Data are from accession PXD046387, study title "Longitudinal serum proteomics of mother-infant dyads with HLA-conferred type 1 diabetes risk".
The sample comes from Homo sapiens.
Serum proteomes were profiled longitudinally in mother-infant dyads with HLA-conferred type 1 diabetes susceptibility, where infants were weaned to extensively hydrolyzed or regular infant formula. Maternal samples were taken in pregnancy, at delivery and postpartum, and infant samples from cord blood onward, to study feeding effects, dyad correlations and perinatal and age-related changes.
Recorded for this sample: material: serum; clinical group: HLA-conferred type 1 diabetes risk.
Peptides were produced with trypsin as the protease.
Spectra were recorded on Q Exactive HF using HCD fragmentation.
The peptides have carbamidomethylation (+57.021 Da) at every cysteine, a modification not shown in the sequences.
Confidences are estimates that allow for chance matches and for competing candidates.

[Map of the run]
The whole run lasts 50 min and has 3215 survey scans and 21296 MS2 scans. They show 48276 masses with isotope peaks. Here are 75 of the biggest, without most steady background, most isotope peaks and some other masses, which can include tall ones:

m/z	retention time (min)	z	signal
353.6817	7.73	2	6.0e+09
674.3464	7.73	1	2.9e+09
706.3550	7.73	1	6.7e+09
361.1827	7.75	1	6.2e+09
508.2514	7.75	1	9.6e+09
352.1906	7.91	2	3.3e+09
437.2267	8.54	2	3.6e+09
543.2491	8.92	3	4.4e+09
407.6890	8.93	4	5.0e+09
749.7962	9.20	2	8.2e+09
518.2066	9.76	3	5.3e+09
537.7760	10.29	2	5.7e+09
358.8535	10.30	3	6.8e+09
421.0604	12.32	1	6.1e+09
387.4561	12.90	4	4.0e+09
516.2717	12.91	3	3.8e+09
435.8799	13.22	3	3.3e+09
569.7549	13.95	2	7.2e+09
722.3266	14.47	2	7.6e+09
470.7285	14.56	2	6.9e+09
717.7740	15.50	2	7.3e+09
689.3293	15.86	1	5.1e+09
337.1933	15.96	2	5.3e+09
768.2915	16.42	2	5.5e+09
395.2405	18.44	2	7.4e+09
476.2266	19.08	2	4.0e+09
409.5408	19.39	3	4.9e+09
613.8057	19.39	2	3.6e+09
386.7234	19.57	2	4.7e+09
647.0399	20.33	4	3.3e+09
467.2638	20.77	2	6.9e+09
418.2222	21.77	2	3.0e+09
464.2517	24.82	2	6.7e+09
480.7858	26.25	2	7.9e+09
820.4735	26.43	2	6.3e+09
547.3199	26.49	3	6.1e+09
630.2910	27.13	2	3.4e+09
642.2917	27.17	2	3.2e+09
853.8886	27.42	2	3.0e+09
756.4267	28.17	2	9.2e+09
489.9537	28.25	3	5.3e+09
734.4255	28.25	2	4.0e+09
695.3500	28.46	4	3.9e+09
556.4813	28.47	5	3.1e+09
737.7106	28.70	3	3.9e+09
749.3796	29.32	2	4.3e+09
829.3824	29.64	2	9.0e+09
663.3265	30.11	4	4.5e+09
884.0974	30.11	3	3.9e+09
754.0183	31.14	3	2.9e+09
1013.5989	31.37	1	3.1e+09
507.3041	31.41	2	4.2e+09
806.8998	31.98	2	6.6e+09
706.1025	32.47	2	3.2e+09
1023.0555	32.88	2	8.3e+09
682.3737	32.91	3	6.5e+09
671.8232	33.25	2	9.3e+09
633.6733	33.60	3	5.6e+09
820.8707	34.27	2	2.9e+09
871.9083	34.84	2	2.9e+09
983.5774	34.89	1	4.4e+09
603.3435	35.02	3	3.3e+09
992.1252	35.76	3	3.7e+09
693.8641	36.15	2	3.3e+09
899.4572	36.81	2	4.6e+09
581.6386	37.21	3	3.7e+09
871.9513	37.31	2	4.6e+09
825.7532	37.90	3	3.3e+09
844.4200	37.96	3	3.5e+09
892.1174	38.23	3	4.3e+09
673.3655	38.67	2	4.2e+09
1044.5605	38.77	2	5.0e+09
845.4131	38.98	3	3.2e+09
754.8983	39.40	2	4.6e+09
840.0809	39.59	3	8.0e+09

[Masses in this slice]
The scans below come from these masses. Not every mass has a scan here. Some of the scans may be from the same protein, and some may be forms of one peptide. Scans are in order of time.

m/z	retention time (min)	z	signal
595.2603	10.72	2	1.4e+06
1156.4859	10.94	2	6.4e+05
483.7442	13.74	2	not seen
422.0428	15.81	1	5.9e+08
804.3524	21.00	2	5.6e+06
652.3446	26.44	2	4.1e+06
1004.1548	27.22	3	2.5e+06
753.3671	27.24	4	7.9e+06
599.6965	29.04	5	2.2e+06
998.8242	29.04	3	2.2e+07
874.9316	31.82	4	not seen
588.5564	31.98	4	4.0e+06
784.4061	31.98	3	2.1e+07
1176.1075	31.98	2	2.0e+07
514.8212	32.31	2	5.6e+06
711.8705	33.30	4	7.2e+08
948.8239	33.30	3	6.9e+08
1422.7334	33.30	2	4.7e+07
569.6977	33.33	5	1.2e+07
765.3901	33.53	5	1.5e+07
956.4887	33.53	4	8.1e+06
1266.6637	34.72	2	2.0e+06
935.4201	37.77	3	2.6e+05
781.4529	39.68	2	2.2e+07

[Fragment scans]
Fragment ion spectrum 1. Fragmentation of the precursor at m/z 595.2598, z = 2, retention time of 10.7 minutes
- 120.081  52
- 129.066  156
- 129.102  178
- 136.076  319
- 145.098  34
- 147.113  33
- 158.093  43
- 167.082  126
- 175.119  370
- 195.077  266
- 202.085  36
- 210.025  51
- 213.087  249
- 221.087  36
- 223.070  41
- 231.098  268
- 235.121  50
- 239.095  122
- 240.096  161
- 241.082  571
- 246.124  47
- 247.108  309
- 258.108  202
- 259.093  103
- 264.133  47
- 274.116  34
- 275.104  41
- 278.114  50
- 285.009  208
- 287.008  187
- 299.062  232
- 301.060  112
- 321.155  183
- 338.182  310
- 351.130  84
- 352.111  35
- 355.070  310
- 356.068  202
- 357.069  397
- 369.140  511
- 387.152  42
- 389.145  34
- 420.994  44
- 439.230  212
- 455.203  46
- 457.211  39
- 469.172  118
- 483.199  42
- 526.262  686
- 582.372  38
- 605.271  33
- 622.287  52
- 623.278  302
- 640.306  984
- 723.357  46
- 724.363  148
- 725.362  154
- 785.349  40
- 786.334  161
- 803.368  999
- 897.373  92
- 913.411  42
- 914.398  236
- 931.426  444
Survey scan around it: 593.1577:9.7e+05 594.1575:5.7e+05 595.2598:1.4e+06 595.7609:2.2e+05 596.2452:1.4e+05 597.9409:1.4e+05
Peptide matches:
1. EEQYNSTYR (near certain)
From: Immunoglobulin gamma-1 heavy chain (P0DOX5) (or a close relative)
Fragment assignments: 136.08 [Y immonium], 158.09 [y1-17], 175.12 [y1], 231.10 [a2], 240.10 [internal-EQ-18], 241.08 [b2-18], 258.11 [internal-EQ], 259.09 [b2], 278.11 [internal-YN], 321.16 [y2-17], 338.18 [y2], 369.14 [b3-18], 387.15 [b3], 439.23 [y3], 457.21 [y7-18^2+], 526.26 [y4], 623.28 [y5-17], 640.31 [y5], 803.37 [y6], 913.41 [y7-18], 914.40 [y7-17], 931.43 [y7]

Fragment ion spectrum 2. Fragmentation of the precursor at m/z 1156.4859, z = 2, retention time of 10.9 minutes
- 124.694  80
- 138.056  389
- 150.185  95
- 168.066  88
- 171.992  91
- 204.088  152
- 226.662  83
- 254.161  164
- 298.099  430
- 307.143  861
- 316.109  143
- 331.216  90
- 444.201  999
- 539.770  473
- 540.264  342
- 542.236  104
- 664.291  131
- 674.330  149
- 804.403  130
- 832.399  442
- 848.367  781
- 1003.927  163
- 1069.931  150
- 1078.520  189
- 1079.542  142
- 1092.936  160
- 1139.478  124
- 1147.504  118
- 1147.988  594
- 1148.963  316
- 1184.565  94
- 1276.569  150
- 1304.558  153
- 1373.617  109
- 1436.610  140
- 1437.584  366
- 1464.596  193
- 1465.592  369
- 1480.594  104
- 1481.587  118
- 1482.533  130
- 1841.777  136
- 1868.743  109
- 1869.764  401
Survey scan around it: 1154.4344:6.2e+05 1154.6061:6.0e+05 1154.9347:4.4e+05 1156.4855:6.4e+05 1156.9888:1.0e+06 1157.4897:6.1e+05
Peptide matches:
1. RPYQEGTPCSQCPSGYHCK (very likely)
From: Peptidase inhibitor 16 (PI16, Q6UXB8)
Fragment assignments: 254.16 [b2], 298.10 [internal-HC], 307.14 [y2], 444.20 [y3], 542.24 [internal-PSGYH], 664.29 [y5], 674.33 [b5], 804.40 [a7], 832.40 [b7], 848.37 [y7], 1069.93 [y18-17^2+], 1147.99 [p-17^2+], 1276.57 [a11], 1304.56 [b11], 1436.61 [a12], 1464.60 [b12], 1480.59 [y12], 1481.59 [y12 M+1], 1868.74 [b16]

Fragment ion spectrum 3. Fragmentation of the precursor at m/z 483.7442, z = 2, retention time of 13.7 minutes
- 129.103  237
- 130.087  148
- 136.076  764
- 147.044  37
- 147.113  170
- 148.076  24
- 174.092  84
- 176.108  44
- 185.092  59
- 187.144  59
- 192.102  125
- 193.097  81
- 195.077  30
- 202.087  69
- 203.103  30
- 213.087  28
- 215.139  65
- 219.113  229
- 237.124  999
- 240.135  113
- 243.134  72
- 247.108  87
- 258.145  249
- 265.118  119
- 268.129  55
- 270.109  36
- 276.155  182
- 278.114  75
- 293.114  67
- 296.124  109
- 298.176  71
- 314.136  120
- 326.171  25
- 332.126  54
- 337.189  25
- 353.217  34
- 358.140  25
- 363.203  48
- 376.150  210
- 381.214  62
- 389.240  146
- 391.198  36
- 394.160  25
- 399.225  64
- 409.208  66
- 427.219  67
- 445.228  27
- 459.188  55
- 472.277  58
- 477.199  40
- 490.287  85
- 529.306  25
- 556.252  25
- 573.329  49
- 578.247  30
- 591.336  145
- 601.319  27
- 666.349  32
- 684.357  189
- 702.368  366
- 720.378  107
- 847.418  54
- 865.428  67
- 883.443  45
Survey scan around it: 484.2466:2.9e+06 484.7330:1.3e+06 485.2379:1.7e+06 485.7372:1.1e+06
Peptide matches:
1. VEM[Oxidation]TTLEK (likely)
2. VM[Oxidation]ETTLEK (long shot)
From: Hypoxia up-regulated protein 1 (HYOU1, Q9Y4L1), if the peptide is right
Fragment assignments (best match): 129.10 [y1-18], 130.09 [y1-17], 147.11 [y1], 258.15 [y2-18], 276.16 [y2], 358.14 [b3-18], 376.15 [b3], 389.24 [y3], 445.23 [internal-TTLE], 459.19 [b4-18], 472.28 [y4-18], 477.20 [b4], 490.29 [y4], 573.33 [y5-18], 578.25 [b5], 591.34 [y5]

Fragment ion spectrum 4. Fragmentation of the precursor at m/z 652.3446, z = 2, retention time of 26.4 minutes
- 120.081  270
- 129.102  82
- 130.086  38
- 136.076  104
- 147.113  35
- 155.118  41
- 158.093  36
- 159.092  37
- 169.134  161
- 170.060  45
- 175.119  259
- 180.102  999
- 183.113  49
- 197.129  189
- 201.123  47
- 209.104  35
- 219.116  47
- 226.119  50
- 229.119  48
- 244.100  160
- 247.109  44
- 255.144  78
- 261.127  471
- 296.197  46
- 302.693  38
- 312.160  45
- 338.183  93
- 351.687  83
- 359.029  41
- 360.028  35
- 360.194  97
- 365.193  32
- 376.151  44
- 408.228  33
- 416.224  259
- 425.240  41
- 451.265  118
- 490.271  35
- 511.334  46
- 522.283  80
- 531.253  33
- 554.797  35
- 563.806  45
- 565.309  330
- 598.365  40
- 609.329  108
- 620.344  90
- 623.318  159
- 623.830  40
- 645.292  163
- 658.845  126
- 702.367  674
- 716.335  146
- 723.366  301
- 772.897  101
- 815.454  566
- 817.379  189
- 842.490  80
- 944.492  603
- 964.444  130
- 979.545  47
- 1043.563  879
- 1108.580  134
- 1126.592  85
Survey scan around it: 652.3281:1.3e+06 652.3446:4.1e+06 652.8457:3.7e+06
Peptide matches:
1. LM[Oxidation]VELHNLYR (near certain)
From: Peptidase inhibitor 16 (PI16, Q6UXB8)
Fragment assignments: 136.08 [Y immonium], 158.09 [y1-17], 175.12 [y1], 197.13 [b2-64], 201.12 [internal-VE-28], 219.12 [internal-M[Oxidation]V-28], 229.12 [internal-VE], 247.11 [internal-M[Oxidation]V], 261.13 [b2], 296.20 [b3-64], 338.18 [y2], 351.69 [y5^2+], 360.19 [b3], 365.19 [internal-LHN], 376.15 [internal-M[Oxidation]VE], 408.23 [y6^2+], 425.24 [b4-64], 451.27 [y3], 522.28 [y8^2+], 565.31 [y4], 620.34 [p-64^2+], 702.37 [y5], 815.45 [y6], 944.49 [y7], 1043.56 [y8], 1126.59 [y9-64]

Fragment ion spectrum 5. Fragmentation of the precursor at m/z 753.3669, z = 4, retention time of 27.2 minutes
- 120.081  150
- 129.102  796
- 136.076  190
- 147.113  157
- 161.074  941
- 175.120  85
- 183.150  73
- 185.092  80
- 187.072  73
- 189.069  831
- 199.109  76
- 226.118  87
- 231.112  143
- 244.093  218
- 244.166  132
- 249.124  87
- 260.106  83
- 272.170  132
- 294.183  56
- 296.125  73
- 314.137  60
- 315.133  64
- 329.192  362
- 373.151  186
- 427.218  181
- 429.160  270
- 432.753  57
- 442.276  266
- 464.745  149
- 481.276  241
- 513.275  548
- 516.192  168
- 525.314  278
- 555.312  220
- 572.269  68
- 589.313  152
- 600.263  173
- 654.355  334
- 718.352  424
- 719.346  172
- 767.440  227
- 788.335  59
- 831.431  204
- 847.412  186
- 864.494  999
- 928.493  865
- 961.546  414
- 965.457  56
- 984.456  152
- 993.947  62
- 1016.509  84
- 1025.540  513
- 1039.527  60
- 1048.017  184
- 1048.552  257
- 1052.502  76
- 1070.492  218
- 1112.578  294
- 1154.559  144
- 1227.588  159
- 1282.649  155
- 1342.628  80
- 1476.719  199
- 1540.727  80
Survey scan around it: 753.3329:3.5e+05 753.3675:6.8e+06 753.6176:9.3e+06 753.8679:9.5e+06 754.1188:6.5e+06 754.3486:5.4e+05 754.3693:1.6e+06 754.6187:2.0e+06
Peptide matches:
1. GMADQDGLKPTIDKPSEDSPPLEM[Oxidation]LGPR (near certain)
From: Inter-alpha-trypsin inhibitor heavy chain H1 (ITIH1, P19827)
Fragment assignments: 161.07 [a2], 175.12 [y1], 185.09 [internal-PS], 187.07 [internal-AD], 189.07 [b2], 199.11 [internal-PT], 244.09 [internal-DQ], 260.11 [b3], 272.17 [y2], 329.19 [y3], 427.22 [internal-PTID], 429.16 [internal-PSED], 432.75 [y8-64^2+], 442.28 [y4], 464.75 [y8^2+], 481.28 [y9-64^2+], 513.28 [y9^2+], 516.19 [internal-PSEDS], 525.31 [y5-64], 555.31 [internal-PTIDK], 589.31 [y5], 654.36 [y6-64], 718.35 [y6], 767.44 [y7-64], 788.34 [b8], 831.43 [y7], 864.49 [y8-64], 928.49 [y8], 961.55 [y9-64], 984.46 [b19-18^2+], 1025.54 [y9], 1048.02 [y19^2+], 1112.58 [y10], 1227.59 [b12], 1342.63 [b13], 1540.73 [y14]

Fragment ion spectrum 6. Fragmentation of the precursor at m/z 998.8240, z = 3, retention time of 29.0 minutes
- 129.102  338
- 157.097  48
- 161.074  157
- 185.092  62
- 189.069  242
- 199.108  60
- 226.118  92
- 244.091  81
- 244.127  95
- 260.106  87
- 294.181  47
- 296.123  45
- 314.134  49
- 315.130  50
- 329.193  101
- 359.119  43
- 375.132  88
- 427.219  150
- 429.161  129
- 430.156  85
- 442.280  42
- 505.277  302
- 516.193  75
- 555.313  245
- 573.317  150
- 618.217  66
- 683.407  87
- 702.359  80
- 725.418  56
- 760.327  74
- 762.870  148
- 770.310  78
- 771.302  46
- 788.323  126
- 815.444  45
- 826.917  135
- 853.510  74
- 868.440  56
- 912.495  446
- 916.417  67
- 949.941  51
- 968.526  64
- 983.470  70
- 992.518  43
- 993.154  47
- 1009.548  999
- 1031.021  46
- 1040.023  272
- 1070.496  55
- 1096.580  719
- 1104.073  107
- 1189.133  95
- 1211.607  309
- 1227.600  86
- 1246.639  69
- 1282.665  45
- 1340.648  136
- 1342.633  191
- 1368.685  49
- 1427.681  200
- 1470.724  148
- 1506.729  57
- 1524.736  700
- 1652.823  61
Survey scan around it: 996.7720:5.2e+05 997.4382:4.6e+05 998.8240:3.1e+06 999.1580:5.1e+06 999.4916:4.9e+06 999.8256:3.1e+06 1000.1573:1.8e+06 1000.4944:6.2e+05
Compared with scan 5, this peptide measures about 15.99 Da lighter. Recurring here: that scan's b2, b3, b8, b12, b13, y3 and y4. Moved by the same mass: scan 5's y5 to 573.32, y6 to 702.36, y7 to 815.44, y8 to 912.50, y9 to 1009.55.
Peptide matches:
1. GMADQDGLKPTIDKPSEDSPPLEMLGPR (near certain)
From: Inter-alpha-trypsin inhibitor heavy chain H1 (ITIH1, P19827)
Fragment assignments: 157.10 [internal-PS-28], 161.07 [a2], 185.09 [internal-PS], 189.07 [b2], 199.11 [internal-PT], 244.09 [internal-DQ], 244.13 [internal-DK], 260.11 [b3], 296.12 [internal-PSE-18], 314.13 [internal-PSE], 315.13 [internal-ADQ], 329.19 [y3], 359.12 [internal-DQD], 375.13 [b4], 427.22 [internal-PTID], 429.16 [internal-PSED], 430.16 [internal-ADQD], 442.28 [y4], 505.28 [y9^2+], 516.19 [internal-PSEDS], 555.31 [internal-PTIDK], 573.32 [y5], 618.22 [b6], 702.36 [y6], 760.33 [a8], 762.87 [y14^2+], 770.31 [b8-18], 771.30 [b8-17], 788.32 [b8], 815.44 [y7], 826.92 [y15^2+], 912.50 [y8], 916.42 [b9], 949.94 [b18^2+], 992.52 [y9-17], 993.15 [p-17^3+], 1009.55 [y9], 1031.02 [y19-18^2+], 1040.02 [y19^2+], 1096.58 [y10], 1104.07 [y20^2+], 1189.13 [y22^2+], 1211.61 [y11], 1227.60 [b12], 1246.64 [y23^2+], 1340.65 [y12], 1342.63 [b13], 1427.68 [y13], 1470.72 [b14], 1506.73 [y14-18], 1524.74 [y14], 1652.82 [y15]

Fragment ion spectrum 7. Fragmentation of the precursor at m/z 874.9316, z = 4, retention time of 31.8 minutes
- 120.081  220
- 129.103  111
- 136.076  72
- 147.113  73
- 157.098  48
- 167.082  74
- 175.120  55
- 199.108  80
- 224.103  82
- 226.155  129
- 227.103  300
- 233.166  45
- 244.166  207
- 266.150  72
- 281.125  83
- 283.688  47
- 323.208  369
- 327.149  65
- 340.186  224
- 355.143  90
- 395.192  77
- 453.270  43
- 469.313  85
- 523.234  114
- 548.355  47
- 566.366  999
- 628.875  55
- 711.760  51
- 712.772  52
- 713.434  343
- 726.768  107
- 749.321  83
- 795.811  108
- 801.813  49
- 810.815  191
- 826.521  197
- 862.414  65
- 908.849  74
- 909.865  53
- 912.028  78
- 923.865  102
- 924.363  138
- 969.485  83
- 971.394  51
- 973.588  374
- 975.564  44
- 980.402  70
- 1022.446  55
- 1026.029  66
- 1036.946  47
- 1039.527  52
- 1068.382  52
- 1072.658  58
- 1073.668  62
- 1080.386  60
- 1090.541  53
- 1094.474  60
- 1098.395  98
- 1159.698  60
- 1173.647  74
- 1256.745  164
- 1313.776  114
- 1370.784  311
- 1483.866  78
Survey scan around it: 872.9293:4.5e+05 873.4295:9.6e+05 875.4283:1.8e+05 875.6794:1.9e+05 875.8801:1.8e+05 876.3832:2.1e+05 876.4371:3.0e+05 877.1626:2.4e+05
Peptide matches:
1. SCDK[Hex]THTCPPCPAPELLGGPSVFLFPPKPK (toss-up)
From: Immunoglobulin gamma-1 heavy chain (P0DOX5) (or a close relative), if the peptide is right
Fragment assignments: 120.08 [F immonium], 129.10 [y1-18], 147.11 [y1], 199.11 [internal-PE-28], 226.16 [y2-18], 227.10 [internal-PE], 244.17 [y2], 266.15 [internal-PAP], 283.69 [y5^2+], 323.21 [internal-PPK], 340.19 [internal-PEL], 355.14 [internal-CPP], 395.19 [internal-PAPE], 453.27 [internal-PELL], 469.31 [y4], 523.23 [internal-PPCPA], 566.37 [y5], 628.88 [y11^2+], 713.43 [y6], 826.52 [y7], 912.03 [y17^2+], 973.59 [y8], 1072.66 [y9], 1073.67 [y9 M+1], 1159.70 [y10], 1256.75 [y11], 1370.78 [y13], 1483.87 [y14]

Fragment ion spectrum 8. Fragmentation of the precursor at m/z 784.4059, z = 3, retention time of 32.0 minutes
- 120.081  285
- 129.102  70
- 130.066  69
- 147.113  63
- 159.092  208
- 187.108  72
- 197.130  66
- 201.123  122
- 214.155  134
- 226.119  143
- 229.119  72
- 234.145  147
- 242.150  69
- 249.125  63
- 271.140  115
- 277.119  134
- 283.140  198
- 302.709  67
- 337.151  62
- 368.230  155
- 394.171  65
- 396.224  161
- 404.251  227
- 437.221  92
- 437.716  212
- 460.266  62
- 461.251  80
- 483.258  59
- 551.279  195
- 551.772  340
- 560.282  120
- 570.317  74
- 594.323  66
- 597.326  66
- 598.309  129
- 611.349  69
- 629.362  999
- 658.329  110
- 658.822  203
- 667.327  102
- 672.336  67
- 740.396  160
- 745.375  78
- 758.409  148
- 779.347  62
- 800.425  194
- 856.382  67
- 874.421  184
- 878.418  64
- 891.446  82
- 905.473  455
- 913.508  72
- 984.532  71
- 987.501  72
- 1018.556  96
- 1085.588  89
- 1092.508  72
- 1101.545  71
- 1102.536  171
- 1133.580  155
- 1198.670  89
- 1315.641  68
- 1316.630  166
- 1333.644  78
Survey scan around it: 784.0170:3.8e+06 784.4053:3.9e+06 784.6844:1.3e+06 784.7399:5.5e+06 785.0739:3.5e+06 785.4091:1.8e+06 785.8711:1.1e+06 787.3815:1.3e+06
Peptide matches:
1. QLVHHFEIDVDIFEPQGISK (near certain)
From: Inter-alpha-trypsin inhibitor heavy chain H1 (ITIH1, P19827)
Fragment assignments: 120.08 [F immonium], 129.10 [y1-18], 147.11 [y1], 201.12 [internal-IS], 214.16 [a2], 226.12 [internal-PQ], 229.12 [internal-ID], 234.15 [y2], 242.15 [b2], 249.13 [internal-FE-28], 277.12 [internal-FE], 283.14 [internal-PQG], 396.22 [internal-PQGI], 404.25 [y4], 437.22 [b7-18^2+], 437.72 [b7-17^2+], 460.27 [b4-18], 461.25 [b4-17], 483.26 [internal-PQGIS], 551.28 [b9-18^2+], 551.77 [b9-17^2+], 560.28 [b9^2+], 597.33 [b5-18], 598.31 [b5-17], 611.35 [y6-18], 629.36 [y6], 658.33 [b11-18^2+], 658.82 [b11-17^2+], 667.33 [b11^2+], 740.40 [y7-18], 745.38 [b6-17], 758.41 [y7], 874.42 [b7-17], 891.45 [b7], 905.47 [y8], 987.50 [b8-17], 1018.56 [y9], 1101.55 [b9-18], 1102.54 [b9-17], 1133.58 [y10], 1315.64 [b11-18], 1316.63 [b11-17], 1333.64 [b11]

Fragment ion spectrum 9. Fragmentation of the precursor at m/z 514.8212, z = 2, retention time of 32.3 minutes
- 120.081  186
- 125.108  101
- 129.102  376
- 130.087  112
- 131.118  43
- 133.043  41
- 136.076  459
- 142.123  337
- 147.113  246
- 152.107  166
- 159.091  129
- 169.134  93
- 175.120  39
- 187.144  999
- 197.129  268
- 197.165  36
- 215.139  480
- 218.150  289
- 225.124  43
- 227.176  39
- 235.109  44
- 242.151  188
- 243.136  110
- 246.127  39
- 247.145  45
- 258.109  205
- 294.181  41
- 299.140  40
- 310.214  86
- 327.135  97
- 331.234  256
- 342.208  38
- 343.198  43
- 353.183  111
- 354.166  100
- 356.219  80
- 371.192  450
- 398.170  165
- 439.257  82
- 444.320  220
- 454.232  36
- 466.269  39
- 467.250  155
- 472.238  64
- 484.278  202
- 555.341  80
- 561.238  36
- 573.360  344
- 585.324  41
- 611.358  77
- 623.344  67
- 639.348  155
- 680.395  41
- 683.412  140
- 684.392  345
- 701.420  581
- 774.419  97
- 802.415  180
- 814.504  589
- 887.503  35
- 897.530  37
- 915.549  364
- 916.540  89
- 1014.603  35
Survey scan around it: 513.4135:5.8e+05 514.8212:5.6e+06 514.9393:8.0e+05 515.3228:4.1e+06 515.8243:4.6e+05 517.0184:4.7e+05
Peptide matches:
1. LTIQELLAK (near certain)
From: Inter-alpha-trypsin inhibitor heavy chain H1 (ITIH1, P19827)
Fragment assignments: 129.10 [y1-18], 130.09 [y1-17], 147.11 [y1], 187.14 [a2], 197.13 [b2-18], 215.14 [b2], 218.15 [y2], 225.12 [internal-EL-18], 227.18 [internal-LL], 242.15 [internal-IQ], 243.14 [internal-EL], 258.11 [internal-QE], 310.21 [b3-18], 331.23 [y3], 342.21 [y6-18^2+], 343.20 [internal-TIQ], 353.18 [internal-IQE-18], 356.22 [internal-ELL], 371.19 [internal-IQE], 439.26 [b4-17], 444.32 [y4], 472.24 [internal-TIQE], 484.28 [internal-IQEL], 573.36 [y5], 585.32 [b5], 680.40 [b6-18], 683.41 [y6-18], 684.39 [y6-17], 701.42 [y6], 814.50 [y7], 915.55 [y8]

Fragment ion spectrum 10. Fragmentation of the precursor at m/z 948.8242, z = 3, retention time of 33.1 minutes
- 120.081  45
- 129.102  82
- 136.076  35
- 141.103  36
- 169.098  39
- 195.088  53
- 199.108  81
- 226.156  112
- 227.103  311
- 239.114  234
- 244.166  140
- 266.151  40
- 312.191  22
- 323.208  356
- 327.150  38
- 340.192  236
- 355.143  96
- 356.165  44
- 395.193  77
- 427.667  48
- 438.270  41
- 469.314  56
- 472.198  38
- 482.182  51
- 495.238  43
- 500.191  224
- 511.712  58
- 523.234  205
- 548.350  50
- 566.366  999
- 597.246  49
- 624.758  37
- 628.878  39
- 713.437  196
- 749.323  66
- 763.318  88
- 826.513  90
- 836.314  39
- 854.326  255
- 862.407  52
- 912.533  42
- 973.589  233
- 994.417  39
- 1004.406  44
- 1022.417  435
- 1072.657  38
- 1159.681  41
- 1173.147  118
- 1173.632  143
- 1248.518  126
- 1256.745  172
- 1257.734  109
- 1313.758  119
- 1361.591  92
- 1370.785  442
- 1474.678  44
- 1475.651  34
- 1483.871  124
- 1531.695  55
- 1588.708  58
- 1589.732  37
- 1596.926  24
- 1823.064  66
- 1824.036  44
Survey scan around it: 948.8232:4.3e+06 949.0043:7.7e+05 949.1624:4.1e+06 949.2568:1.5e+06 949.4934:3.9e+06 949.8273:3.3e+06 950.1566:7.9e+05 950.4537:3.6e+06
Peptide matches:
1. THTCPPCPAPELLGGPSVFLFPPKPK (near certain)
From: Immunoglobulin gamma-1 heavy chain (P0DOX5) (or a close relative)
Fragment assignments: 120.08 [F immonium], 129.10 [y1-18], 141.10 [internal-PA-28], 169.10 [internal-PA], 199.11 [internal-PE-28], 226.16 [y2-18], 227.10 [internal-PE], 239.11 [b2], 244.17 [y2], 266.15 [internal-PAP], 323.21 [internal-PPK], 355.14 [internal-CPP], 395.19 [internal-PAPE], 427.67 [b7^2+], 469.31 [y4], 472.20 [a4], 482.18 [b4-18], 500.19 [b4], 511.71 [b9^2+], 523.23 [internal-PPCPA], 566.37 [y5], 597.25 [b5], 624.76 [b11^2+], 628.88 [y11^2+], 713.44 [y6], 826.51 [y7], 836.31 [b7-18], 854.33 [b7], 973.59 [y8], 994.42 [a9], 1004.41 [b9-18], 1022.42 [b9], 1072.66 [y9], 1159.68 [y10], 1173.15 [y22^2+], 1248.52 [b11], 1256.75 [y11], 1313.76 [y12], 1361.59 [b12], 1370.79 [y13], 1474.68 [b13], 1483.87 [y14], 1531.70 [b14], 1588.71 [b15], 1596.93 [y15], 1823.06 [y17]

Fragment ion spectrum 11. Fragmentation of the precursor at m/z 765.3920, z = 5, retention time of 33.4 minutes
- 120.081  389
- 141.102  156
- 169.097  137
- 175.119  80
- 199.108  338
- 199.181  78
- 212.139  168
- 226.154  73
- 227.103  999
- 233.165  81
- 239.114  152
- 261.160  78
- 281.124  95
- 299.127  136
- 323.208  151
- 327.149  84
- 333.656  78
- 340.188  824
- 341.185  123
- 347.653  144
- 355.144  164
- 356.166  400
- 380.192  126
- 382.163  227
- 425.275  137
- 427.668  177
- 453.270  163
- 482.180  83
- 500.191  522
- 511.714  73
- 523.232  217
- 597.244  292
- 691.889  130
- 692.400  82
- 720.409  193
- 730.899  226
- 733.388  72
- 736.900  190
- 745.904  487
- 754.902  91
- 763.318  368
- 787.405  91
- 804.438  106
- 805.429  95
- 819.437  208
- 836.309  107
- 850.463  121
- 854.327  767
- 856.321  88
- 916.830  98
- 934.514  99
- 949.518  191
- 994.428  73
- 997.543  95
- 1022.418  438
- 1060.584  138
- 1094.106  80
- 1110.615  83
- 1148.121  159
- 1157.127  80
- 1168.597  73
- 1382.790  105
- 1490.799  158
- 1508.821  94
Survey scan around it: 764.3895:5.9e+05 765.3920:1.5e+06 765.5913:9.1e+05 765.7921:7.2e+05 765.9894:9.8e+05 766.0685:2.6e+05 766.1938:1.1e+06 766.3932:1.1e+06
Peptide matches: no confident match

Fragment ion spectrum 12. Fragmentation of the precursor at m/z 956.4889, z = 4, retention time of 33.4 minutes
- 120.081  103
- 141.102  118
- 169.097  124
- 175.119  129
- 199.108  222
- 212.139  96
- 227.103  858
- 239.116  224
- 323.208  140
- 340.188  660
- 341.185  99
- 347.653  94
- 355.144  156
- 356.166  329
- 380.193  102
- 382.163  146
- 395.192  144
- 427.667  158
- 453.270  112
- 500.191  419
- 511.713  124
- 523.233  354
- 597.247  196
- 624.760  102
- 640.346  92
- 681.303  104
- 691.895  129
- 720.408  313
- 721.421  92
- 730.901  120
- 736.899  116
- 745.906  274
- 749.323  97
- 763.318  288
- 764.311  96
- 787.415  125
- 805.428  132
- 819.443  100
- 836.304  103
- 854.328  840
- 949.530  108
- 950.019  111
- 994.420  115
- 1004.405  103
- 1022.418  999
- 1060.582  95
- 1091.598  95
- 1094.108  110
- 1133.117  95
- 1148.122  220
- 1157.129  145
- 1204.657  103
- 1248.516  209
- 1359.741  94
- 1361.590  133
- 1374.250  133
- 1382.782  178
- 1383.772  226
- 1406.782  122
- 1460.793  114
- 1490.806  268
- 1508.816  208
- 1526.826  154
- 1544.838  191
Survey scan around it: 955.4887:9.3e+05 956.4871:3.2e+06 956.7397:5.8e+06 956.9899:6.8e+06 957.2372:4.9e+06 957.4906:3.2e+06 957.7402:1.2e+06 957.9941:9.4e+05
Peptide matches: no peptide assigned

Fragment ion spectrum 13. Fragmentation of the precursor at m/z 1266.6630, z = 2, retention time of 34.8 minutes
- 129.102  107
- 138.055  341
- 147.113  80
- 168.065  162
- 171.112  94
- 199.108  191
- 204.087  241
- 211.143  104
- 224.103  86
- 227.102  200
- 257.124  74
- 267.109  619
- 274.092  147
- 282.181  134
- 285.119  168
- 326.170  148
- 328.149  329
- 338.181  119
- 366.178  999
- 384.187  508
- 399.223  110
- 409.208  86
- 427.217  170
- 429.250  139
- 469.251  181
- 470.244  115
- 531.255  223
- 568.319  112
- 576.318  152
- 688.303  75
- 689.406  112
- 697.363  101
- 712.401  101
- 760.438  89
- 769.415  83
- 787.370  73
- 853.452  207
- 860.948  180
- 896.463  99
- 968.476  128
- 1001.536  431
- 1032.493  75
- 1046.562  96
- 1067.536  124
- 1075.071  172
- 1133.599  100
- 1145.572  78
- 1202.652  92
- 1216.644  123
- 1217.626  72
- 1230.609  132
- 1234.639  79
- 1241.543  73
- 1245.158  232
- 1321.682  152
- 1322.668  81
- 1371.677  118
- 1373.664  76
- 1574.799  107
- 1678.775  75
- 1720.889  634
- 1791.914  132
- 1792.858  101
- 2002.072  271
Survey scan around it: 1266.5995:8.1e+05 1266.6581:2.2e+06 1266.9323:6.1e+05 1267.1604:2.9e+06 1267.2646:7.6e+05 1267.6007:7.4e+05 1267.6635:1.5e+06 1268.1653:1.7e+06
Peptide matches:
1. [Carbamyl]-GPSVFPLAPSSKSTSGGTAALGCLVK (very likely)
From: Immunoglobulin gamma-1 heavy chain (P0DOX5) (or a close relative)
Fragment assignments: 129.10 [y1-18], 147.11 [y1], 171.11 [internal-LG], 211.14 [internal-PL], 257.12 [a3], 267.11 [b3-18], 282.18 [internal-PLA], 285.12 [b3], 366.18 [b4-18], 384.19 [b4], 429.25 [internal-FPLA], 531.26 [b5], 576.32 [y5], 689.41 [y6], 760.44 [y7], 860.95 [y18^2+], 896.46 [y19^2+], 1001.54 [y21^2+], 1046.56 [y11], 1075.07 [y22^2+], 1133.60 [y12], 1216.64 [y25^2+], 1217.63 [y13-17], 1234.64 [y13], 1321.68 [y14], 1720.89 [y18], 1791.91 [y19], 2002.07 [y21]

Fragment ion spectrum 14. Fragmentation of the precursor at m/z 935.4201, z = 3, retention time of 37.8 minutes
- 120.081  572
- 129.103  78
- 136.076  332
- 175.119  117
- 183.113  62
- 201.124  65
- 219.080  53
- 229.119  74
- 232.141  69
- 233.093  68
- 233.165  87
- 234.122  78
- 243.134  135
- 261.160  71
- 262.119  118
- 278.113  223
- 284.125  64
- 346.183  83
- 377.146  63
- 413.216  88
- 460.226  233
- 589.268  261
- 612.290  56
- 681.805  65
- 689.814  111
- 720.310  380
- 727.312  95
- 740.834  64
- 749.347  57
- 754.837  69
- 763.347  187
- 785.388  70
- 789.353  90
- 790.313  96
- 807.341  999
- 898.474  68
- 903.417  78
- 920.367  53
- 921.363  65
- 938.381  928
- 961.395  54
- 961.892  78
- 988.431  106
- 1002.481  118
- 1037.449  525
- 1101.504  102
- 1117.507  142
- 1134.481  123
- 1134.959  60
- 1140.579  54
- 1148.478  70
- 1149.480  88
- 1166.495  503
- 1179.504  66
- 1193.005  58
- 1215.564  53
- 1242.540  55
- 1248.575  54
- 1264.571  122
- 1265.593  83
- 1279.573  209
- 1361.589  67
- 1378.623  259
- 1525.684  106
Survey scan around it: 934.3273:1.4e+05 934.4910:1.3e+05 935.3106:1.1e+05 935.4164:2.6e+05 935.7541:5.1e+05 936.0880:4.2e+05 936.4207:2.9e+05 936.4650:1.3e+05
Peptide matches:
1. YNLGFGHNVDFNFLEVMSMENNGR (near certain)
From: Inter-alpha-trypsin inhibitor heavy chain H1 (ITIH1, P19827)
Fragment assignments: 120.08 [F immonium], 136.08 [Y immonium], 175.12 [y1], 201.12 [internal-EV-28], 219.08 [internal-MS], 229.12 [internal-EV], 232.14 [y2], 233.17 [internal-FL-28], 234.12 [internal-FN-28], 243.13 [internal-LE], 261.16 [internal-FL], 262.12 [internal-FN], 278.11 [b2], 346.18 [y3], 377.15 [internal-DFN], 460.23 [y4], 589.27 [y5], 689.81 [b12^2+], 720.31 [y6], 754.84 [b13-17^2+], 763.35 [b13^2+], 790.31 [y7-17], 807.34 [y7], 903.42 [b8], 920.37 [y8-18], 921.36 [y8-17], 938.38 [y8], 1002.48 [b9], 1037.45 [y9], 1117.51 [b10], 1148.48 [y10-18], 1149.48 [y10-18 M+1], 1166.50 [y10], 1264.57 [b11], 1279.57 [y11], 1361.59 [b12-17], 1378.62 [b12], 1525.68 [b13]

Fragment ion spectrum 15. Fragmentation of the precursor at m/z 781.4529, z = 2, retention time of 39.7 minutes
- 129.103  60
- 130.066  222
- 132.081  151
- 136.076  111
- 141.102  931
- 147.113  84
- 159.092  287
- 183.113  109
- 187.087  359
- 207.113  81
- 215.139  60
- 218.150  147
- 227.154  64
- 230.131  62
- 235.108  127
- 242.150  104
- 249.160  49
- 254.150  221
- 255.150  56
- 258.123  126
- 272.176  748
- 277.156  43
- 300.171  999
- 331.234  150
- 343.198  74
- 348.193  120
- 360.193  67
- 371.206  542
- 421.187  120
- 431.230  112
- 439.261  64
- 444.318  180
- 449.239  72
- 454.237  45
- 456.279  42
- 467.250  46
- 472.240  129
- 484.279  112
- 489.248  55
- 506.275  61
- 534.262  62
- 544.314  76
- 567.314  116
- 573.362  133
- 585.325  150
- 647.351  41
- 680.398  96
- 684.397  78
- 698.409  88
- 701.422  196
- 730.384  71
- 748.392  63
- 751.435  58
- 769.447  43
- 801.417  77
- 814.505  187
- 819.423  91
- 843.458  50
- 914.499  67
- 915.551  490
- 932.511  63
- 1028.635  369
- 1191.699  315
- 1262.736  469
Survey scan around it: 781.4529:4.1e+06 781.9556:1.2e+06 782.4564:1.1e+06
Compared with scan 9, the neutral mass is about 533.26 Da heavier. The peaks in common include that scan's y1, y2, y3, y4, y5, y6, y7 and y8.
Peptide matches:
1. LWAYLTIQELLAK (near certain)
From: Inter-alpha-trypsin inhibitor heavy chain H1 (ITIH1, P19827)
Fragment assignments: 129.10 [y1-18], 136.08 [Y immonium], 147.11 [y1], 159.09 [W immonium], 207.11 [internal-AY-28], 215.14 [internal-LT], 218.15 [y2], 230.13 [internal-WA-28], 235.11 [internal-AY], 242.15 [internal-IQ], 249.16 [internal-YL-28], 258.12 [internal-WA], 272.18 [a2], 277.16 [internal-YL], 300.17 [b2], 331.23 [y3], 343.20 [internal-TIQ], 348.19 [internal-AYL], 371.21 [b3], 421.19 [internal-WAY], 444.32 [y4], 449.24 [internal-AYLT], 456.28 [internal-LTIQ], 472.24 [internal-TIQE], 484.28 [internal-IQEL], 573.36 [y5], 647.35 [b5], 684.40 [y6-17], 701.42 [y6], 814.51 [y7], 915.55 [y8], 1028.64 [y9], 1191.70 [y10], 1262.74 [y11]

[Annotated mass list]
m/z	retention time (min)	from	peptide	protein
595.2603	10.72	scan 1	EEQYNSTYR	Immunoglobulin gamma-1 heavy chain (P0DOX5) (or a close relative)
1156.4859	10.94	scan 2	RPYQEGTPCSQCPSGYHCK	PI16
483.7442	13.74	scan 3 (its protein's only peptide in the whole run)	VEM[Oxidation]TTLEK (uncertain)	HYOU1, if the peptide is right (rests on one peptide)
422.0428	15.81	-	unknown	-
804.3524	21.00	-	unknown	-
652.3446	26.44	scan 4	LM[Oxidation]VELHNLYR	PI16
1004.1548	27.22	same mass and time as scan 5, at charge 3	GMADQDGLKPTIDKPSEDSPPLEM[Oxidation]LGPR	ITIH1
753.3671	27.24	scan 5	GMADQDGLKPTIDKPSEDSPPLEM[Oxidation]LGPR	ITIH1
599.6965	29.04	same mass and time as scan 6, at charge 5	GMADQDGLKPTIDKPSEDSPPLEMLGPR	ITIH1
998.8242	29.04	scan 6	GMADQDGLKPTIDKPSEDSPPLEMLGPR	ITIH1
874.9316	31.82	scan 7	SCDK[Hex]THTCPPCPAPELLGGPSVFLFPPKPK (only a guess)	Immunoglobulin gamma-1 heavy chain (P0DOX5) (or a close relative), if the peptide is right
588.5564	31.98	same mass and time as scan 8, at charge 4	QLVHHFEIDVDIFEPQGISK	ITIH1
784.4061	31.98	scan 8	QLVHHFEIDVDIFEPQGISK	ITIH1
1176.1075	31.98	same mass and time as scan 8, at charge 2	QLVHHFEIDVDIFEPQGISK	ITIH1
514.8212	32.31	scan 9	LTIQELLAK	ITIH1
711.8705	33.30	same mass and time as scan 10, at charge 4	THTCPPCPAPELLGGPSVFLFPPKPK	Immunoglobulin gamma-1 heavy chain (P0DOX5) (or a close relative)
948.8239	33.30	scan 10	THTCPPCPAPELLGGPSVFLFPPKPK	Immunoglobulin gamma-1 heavy chain (P0DOX5) (or a close relative)
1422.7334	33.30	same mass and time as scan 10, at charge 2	THTCPPCPAPELLGGPSVFLFPPKPK	Immunoglobulin gamma-1 heavy chain (P0DOX5) (or a close relative)
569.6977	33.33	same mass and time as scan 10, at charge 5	THTCPPCPAPELLGGPSVFLFPPKPK	Immunoglobulin gamma-1 heavy chain (P0DOX5) (or a close relative)
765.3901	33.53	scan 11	unknown	-
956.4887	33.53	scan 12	unknown	-
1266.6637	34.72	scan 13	[Carbamyl]-GPSVFPLAPSSKSTSGGTAALGCLVK	Immunoglobulin gamma-1 heavy chain (P0DOX5) (or a close relative)
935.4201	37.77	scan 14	YNLGFGHNVDFNFLEVMSMENNGR	ITIH1
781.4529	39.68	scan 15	LWAYLTIQELLAK	ITIH1

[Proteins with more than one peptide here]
- Scans 1, 10 and 13: 3 peptides of Immunoglobulin gamma-1 heavy chain (P0DOX5). These scans cover residues 124-149, 225-250 and 295-303 of its 449 residues. Each could also come from a close relative. Scan 7 may belong here too.
- Scans 2 and 4: 2 peptides of Peptidase inhibitor 16 (PI16, Q6UXB8). These scans cover residues 35-44 and 175-193 of its 463 residues.
- Scans 5, 6, 8, 9, 14 and 15: 5 peptides of Inter-alpha-trypsin inhibitor heavy chain H1 (ITIH1, P19827). These scans cover residues 185-204, 431-454, 565-577 and 613-640 of its 911 residues.